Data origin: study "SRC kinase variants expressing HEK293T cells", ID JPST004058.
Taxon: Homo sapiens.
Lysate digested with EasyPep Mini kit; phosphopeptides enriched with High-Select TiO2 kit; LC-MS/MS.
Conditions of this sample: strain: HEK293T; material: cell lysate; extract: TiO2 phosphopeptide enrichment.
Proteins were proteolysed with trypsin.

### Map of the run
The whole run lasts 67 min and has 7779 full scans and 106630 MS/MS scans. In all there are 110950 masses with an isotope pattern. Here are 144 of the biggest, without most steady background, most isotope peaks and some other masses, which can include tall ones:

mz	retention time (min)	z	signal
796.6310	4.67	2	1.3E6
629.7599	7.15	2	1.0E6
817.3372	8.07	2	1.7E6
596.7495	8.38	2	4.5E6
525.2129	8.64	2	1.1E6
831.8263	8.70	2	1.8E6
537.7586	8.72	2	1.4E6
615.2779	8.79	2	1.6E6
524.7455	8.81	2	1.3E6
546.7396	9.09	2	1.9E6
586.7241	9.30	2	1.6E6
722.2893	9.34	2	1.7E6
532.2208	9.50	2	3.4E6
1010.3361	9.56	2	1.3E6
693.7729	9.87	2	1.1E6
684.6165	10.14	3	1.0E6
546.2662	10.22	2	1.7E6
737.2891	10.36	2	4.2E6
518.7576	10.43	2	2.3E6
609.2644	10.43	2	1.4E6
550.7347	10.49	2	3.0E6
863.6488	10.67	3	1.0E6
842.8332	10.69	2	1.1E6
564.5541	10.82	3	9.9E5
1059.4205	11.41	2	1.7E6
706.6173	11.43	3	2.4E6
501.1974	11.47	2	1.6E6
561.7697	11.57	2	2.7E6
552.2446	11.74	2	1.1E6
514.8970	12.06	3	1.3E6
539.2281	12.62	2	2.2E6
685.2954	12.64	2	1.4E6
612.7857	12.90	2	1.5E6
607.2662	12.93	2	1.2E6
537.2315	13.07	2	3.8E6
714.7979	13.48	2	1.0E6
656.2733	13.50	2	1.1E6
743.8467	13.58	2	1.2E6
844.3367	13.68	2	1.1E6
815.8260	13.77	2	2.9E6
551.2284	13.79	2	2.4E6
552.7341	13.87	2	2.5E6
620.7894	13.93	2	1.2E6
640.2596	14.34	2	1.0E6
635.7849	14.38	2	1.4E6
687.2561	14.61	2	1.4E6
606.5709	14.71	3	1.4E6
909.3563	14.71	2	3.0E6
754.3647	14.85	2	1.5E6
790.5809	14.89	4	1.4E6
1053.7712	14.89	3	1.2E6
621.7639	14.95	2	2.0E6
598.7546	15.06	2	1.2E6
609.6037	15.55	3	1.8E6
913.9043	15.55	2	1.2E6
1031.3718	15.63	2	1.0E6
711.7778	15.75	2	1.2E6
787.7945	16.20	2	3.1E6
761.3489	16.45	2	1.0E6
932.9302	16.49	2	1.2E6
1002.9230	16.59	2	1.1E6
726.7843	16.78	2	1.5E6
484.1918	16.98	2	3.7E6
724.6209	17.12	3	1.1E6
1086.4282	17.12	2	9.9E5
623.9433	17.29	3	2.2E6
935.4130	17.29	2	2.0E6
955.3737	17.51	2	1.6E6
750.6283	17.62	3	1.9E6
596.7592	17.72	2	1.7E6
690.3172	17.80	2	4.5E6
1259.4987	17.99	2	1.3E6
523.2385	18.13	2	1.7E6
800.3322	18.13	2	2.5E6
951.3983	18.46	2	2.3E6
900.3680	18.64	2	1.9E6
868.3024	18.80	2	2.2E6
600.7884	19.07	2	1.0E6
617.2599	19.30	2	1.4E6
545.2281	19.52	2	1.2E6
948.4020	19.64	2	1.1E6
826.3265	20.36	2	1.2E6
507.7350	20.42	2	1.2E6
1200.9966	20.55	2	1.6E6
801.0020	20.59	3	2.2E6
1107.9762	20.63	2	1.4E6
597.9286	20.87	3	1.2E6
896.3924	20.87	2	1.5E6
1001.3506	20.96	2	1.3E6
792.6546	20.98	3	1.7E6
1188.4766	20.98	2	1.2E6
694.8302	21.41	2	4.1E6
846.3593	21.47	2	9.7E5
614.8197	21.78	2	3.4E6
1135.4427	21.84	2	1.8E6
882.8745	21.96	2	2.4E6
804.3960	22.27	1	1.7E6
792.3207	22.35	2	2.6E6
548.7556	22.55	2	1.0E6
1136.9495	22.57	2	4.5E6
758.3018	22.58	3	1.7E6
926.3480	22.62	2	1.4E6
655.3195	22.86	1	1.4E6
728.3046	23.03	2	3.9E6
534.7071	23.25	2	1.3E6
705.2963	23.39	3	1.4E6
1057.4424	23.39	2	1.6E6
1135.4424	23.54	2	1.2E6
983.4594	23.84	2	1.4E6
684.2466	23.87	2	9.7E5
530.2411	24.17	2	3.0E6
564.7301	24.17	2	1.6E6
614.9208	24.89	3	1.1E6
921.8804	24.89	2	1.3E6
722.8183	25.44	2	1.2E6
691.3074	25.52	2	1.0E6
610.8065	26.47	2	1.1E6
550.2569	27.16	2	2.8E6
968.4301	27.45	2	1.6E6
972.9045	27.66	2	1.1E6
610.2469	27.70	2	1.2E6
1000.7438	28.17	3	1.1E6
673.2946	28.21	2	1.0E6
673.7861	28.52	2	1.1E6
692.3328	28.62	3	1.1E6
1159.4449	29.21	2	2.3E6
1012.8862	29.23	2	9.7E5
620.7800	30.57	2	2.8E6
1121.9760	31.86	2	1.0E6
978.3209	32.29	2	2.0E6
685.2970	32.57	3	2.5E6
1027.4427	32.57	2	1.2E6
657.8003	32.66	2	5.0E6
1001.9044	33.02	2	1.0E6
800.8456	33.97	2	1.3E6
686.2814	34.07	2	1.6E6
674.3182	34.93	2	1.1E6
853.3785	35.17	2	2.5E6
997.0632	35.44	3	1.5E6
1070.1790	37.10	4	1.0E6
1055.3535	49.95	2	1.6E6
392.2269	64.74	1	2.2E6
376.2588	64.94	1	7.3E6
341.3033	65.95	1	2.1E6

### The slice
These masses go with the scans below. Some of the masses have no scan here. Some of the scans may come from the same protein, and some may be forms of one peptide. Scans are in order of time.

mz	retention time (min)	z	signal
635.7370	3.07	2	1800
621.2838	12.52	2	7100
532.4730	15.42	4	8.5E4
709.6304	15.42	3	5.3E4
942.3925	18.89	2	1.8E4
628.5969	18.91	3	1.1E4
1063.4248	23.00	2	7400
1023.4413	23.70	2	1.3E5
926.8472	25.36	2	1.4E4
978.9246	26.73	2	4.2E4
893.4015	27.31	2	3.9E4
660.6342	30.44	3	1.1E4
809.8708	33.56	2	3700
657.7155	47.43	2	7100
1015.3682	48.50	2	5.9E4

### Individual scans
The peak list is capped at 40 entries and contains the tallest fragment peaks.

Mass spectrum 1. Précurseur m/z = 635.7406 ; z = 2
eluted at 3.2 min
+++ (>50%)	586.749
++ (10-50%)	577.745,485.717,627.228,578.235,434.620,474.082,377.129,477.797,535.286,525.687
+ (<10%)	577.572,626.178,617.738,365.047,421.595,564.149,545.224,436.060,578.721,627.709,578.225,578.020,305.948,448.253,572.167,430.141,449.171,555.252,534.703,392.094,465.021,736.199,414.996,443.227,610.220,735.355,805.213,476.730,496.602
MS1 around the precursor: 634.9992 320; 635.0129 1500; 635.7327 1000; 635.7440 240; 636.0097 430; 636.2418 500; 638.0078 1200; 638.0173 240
Call: DSGS(+79.97)DGHSVSSR (moderate) or DS(+79.97)GSDGHSVSSR (very low)
Positional isomers that this scan does not fully resolve.
Protein: FK506-binding protein 15 (FKBP15, Q5T1M5)
Marked peaks for the leading candidate:
448.253,y4
535.286,y5
534.703,y10^2+
578.225,y11^2+
736.199,b7
485.717,y10-H3PO4^2+
805.213,b8-H2O
586.749,precursor-H3PO4^2+
627.228,precursor-NH3^2+
578.721,y11^2+ 13C

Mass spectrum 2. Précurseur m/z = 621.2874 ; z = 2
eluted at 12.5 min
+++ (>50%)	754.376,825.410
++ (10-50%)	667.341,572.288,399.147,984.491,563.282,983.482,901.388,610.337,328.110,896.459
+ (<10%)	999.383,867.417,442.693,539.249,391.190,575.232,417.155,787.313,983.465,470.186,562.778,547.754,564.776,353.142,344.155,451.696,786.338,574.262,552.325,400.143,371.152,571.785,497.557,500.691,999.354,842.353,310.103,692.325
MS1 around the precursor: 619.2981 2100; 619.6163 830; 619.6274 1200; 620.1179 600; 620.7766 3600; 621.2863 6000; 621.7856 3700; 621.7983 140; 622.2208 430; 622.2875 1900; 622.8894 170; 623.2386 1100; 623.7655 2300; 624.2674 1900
Call: EESAASGGAAYTK (high)
Protein: Thyroid hormone receptor-associated protein 3 (THRAP3, Q9Y2W1)
Marked peaks:
667.341,y7
754.376,y8
825.410,y9
896.459,y10
983.482,y11
575.232,b6
547.754,y12-H2O^2+
328.110,b3-H2O
399.147,b4-H2O
470.186,b5-H2O
984.491,y11 13C

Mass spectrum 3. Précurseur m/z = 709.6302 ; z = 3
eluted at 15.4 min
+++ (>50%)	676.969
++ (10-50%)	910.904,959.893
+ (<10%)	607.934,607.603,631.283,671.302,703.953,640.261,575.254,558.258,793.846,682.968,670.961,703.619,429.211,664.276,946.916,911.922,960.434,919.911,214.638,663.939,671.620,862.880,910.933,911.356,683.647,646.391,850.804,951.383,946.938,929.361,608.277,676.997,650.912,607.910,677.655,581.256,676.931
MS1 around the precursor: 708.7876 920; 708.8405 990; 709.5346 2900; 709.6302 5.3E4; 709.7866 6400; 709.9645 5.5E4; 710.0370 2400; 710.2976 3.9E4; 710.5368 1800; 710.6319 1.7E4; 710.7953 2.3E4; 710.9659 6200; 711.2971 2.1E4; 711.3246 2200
Call: HAPHC(+57.02)LS(+79.97)EEEGEQDRPR (high)
Protein: DnaJ homolog subfamily B member 6 (DNAJB6, O75190)
Marked peaks:
214.638,y3^2+
429.211,y7^2+
558.258,y9^2+
911.356,y14^2+
607.910,y14^3+
959.893,y15^2+
640.261,y15^3+
663.939,y16^3+
793.846,y13-H3PO4^2+
910.904,y15-H3PO4^2+
951.383,y15-NH3^2+
676.969,precursor-H3PO4^3+
703.619,precursor-H2O^3+
703.953,precursor-NH3^3+
664.276,y16^3+ 13C

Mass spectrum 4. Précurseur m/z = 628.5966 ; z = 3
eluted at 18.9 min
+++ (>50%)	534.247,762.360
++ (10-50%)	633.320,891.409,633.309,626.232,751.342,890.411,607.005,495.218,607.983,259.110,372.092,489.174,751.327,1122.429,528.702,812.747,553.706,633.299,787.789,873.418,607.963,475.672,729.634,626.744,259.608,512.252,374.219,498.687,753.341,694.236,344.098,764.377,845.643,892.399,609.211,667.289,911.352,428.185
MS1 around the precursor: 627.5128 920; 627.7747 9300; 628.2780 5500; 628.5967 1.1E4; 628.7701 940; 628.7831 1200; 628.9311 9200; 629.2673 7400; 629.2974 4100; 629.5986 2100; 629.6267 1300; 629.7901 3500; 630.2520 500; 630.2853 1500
Call: DEHLQQY(+79.97)QEVC(+57.02)AQR (very high)
Protein: FK506-binding protein 15 (FKBP15, Q5T1M5)
Marked peaks:
374.219,y3
534.247,y4
633.309,y5
762.360,y6
890.411,y7
495.218,b4
751.342,b6
1122.429,b8
626.232,b9^2+
259.110,y4-NH3^2+
489.174,b7-NH3^2+

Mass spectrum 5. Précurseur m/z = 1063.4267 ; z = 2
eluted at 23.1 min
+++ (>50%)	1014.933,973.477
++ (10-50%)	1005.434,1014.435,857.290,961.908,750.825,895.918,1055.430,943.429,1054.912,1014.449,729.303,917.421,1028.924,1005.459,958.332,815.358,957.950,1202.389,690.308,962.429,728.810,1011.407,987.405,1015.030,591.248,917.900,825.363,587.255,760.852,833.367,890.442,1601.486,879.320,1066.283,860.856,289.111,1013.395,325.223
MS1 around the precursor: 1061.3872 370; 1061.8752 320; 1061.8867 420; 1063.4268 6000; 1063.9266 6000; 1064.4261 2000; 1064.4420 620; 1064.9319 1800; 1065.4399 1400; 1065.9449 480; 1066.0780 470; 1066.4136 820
Call: KPVTVS(+79.97)PTT(+79.97)PTS(+79.97)PTEGEAS (low) or KPVT(+79.97)VSPTT(+79.97)PTS(+79.97)PTEGEAS (very low)
Positional isomers that this scan does not fully resolve.
Protein: Cytoplasmic dynein 1 light intermediate chain 1 (DYNC1LI1, Q9Y6G9), if the peptide is right
Marked peaks for the leading candidate:
857.290,y8
958.332,y9
1601.486,y14
325.223,b3
890.442,b8
973.477,b9-H3PO4
833.367,b15-H3PO4^2+
961.908,b18-H3PO4^2+
1014.435,precursor-H3PO4^2+
1054.912,precursor-NH3^2+

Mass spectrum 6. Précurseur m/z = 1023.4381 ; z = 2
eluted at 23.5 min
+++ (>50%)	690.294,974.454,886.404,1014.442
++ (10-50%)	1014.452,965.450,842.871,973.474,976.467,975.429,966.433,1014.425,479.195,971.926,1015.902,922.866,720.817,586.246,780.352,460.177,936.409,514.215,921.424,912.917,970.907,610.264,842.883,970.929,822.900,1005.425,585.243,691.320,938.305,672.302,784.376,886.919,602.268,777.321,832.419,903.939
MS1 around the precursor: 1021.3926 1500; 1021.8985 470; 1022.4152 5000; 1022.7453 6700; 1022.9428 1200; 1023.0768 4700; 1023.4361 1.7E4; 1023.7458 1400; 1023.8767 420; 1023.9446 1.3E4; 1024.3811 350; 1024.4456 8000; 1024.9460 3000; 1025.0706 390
Call: KPVTVS(+79.97)PTT(+79.97)PTSPTEGEAS (low) or KPVTVS(+79.97)PT(+79.97)TPTSPTEGEAS (very low) or KPVT(+79.97)VSPTT(+79.97)PTSPTEGEAS (very low) or KPVT(+79.97)VS(+79.97)PTTPTSPTEGEAS (very low)
Positional isomers that this scan does not fully resolve.
Protein: Cytoplasmic dynein 1 light intermediate chain 1 (DYNC1LI1, Q9Y6G9), if the peptide is right
Marked peaks for the leading candidate:
690.294,y7
777.321,y8
975.429,y10
970.929,b18^2+
973.474,b9-H3PO4
886.404,b17-H3PO4^2+
974.454,precursor-H3PO4^2+
1014.442,precursor-H2O^2+
514.215,int PTEGE

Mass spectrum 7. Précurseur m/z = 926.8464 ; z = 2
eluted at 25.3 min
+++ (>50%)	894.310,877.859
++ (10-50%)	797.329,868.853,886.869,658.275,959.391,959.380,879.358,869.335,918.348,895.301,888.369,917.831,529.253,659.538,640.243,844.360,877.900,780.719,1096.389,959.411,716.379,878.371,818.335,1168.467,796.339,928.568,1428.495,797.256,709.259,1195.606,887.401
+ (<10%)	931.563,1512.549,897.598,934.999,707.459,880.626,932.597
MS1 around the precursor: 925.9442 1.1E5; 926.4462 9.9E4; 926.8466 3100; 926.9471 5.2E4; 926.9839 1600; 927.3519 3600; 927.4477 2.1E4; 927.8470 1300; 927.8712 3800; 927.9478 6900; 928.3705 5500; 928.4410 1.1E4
Call: NREEEWDPEY(+79.97)T(+79.97)PK (high)
Protein: Thyroid hormone receptor-associated protein 3 (THRAP3, Q9Y2W1)
Marked peaks:
797.256,y5
894.310,y6
658.275,b5
844.360,b6
959.380,b7
1428.495,b10
796.339,y6-H3PO4
1168.467,b9-NH3
877.859,precursor-H3PO4^2+
917.831,precursor-H2O^2+
918.348,precursor-NH3^2+

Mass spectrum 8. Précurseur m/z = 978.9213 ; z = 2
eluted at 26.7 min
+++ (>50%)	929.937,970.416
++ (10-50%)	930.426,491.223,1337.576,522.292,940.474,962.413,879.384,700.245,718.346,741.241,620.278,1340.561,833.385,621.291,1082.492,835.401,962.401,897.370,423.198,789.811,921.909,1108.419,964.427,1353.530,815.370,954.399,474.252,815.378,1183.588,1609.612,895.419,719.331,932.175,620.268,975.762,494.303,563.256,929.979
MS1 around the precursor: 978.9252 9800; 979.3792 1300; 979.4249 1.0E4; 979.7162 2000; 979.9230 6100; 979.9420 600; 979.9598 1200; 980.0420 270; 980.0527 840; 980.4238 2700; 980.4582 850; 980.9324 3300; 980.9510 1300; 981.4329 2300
Call: S(+79.97)PLIESTANMDNNQSQK (very high)
Protein: Protein phosphatase 1 regulatory subunit 12A (PPP1R12A, O14974)
Marked peaks:
718.346,y6
833.385,y7
964.427,y8
1337.576,y12
895.419,y16^2+
491.223,b4
620.268,b5
879.384,b8
1353.530,b12
815.370,y7-H2O
522.292,b5-H3PO4
929.937,precursor-H3PO4^2+
970.416,precursor-NH3^2+

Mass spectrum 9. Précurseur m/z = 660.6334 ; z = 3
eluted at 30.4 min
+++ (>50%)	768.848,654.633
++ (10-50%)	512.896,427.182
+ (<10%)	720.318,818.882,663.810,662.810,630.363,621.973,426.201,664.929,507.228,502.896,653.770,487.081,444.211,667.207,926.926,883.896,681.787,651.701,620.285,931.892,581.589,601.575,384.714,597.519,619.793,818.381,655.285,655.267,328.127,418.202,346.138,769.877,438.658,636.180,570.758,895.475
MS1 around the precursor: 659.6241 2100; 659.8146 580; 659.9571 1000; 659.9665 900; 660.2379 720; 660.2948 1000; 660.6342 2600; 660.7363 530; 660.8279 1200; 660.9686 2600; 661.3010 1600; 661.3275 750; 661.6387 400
Call: QSEVPDSVY(+79.97)QHLVQDR (high)
Protein: Arginine-glutamic acid dipeptide repeats protein (RERE, Q9P2R6)
Marked peaks:
418.202,y3
630.363,y5
895.475,y7
662.810,y10^2+
720.318,y11^2+
768.848,y12^2+
818.381,y13^2+
444.211,b4
426.201,b4-H2O
427.182,b4-NH3
654.633,precursor-H2O^3+

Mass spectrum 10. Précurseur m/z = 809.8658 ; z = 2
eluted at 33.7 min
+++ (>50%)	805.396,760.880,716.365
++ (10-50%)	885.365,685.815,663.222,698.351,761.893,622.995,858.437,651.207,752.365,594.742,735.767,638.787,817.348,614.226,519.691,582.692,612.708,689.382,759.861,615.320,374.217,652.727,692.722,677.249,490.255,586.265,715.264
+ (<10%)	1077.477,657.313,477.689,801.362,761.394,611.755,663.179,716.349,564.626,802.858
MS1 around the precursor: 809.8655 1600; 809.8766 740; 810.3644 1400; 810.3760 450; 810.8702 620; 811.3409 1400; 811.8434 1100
Call: TFS(+79.97)LDAVPPDHSPR (low) or T(+79.97)FSLDAVPPDHSPR (very low)
Positional isomers that this scan does not fully resolve.
Protein: Rhotekin (RTKN, Q9BST9), if the peptide is right
Marked peaks for the leading candidate:
805.396,y7
685.815,y12^2+
715.264,b6
716.365,b7-H3PO4
760.880,precursor-H3PO4^2+
801.362,precursor-NH3^2+

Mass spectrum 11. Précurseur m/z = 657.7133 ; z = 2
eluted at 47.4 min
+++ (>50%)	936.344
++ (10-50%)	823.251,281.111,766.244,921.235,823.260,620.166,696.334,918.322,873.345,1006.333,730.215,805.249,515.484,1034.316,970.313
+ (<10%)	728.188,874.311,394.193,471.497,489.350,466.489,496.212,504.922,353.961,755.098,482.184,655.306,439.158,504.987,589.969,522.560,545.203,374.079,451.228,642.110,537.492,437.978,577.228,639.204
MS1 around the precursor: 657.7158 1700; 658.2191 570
Call: S(+79.97)DDDM(+15.99)GFGLFD (moderate)
Protein: Large ribosomal subunit protein P2 (RPLP2, P05387) (or a close relative), if the peptide is right
Marked peaks:
281.111,y2
394.193,y3
655.306,y6
921.235,b8
1034.316,b9
642.110,b5-H2O
766.244,b7-H3PO4
823.260,b8-H3PO4
936.344,b9-H3PO4
970.313,b9-CH4SO

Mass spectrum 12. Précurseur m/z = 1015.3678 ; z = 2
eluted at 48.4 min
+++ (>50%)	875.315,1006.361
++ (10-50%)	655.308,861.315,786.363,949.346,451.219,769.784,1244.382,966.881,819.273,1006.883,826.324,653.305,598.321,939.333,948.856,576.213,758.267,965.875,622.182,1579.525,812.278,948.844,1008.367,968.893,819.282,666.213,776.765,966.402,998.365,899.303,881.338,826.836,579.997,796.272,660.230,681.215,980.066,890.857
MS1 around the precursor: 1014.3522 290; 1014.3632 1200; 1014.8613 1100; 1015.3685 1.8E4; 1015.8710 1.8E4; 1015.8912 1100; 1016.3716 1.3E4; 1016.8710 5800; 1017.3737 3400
Call: KEES(+79.97)EESDDDMGFGLFD (high) or KEESEES(+79.97)DDDMGFGLFD (very low)
Positional isomers that this scan does not fully resolve.
Protein: Large ribosomal subunit protein P2 (RPLP2, P05387) (or a close relative)
Marked peaks for the leading candidate:
451.219,y4
655.308,y6
786.363,y7
812.278,b6
899.303,b7
1244.382,b10
1579.525,b13
875.315,b15^2+
948.844,b16^2+
666.213,b5-NH3
769.784,b14-H3PO4^2+
826.324,b15-H3PO4^2+
1006.361,precursor-H2O^2+
949.346,b16^2+ 13C

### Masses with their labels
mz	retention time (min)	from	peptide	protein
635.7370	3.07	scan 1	DSGS(+79.97)DGHSVSSR (site uncertain)	FKBP15
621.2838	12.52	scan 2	EESAASGGAAYTK	THRAP3
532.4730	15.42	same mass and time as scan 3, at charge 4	HAPHC(+57.02)LS(+79.97)EEEGEQDRPR	DNAJB6
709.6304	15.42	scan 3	HAPHC(+57.02)LS(+79.97)EEEGEQDRPR	DNAJB6
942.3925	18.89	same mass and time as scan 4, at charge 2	DEHLQQY(+79.97)QEVC(+57.02)AQR	FKBP15
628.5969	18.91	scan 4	DEHLQQY(+79.97)QEVC(+57.02)AQR	FKBP15
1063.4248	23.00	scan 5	KPVTVS(+79.97)PTT(+79.97)PTS(+79.97)PTEGEAS (uncertain)	DYNC1LI1, if the peptide is right
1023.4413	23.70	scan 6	KPVTVS(+79.97)PTT(+79.97)PTSPTEGEAS (uncertain)	DYNC1LI1, if the peptide is right
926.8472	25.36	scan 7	NREEEWDPEY(+79.97)T(+79.97)PK	THRAP3
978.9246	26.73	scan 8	S(+79.97)PLIESTANMDNNQSQK	PPP1R12A
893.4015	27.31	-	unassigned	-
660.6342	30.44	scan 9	QSEVPDSVY(+79.97)QHLVQDR	RERE
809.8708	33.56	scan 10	TFS(+79.97)LDAVPPDHSPR (only a guess)	RTKN, if the peptide is right
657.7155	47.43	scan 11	S(+79.97)DDDM(+15.99)GFGLFD (uncertain)	RPLP2 (or a close relative), if the peptide is right
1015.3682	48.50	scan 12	KEES(+79.97)EESDDDMGFGLFD (site uncertain)	RPLP2 (or a close relative)

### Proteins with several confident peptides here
- Scans 1 and 4: 2 peptides of FK506-binding protein 15 (FKBP15, Q5T1M5). These scans cover residues 294-305 and 818-831 of its 1219 residues.
- Scans 2 and 7: 2 peptides of Thyroid hormone receptor-associated protein 3 (THRAP3, Q9Y2W1). These scans cover residues 334-346 and 864-876 of its 955 residues.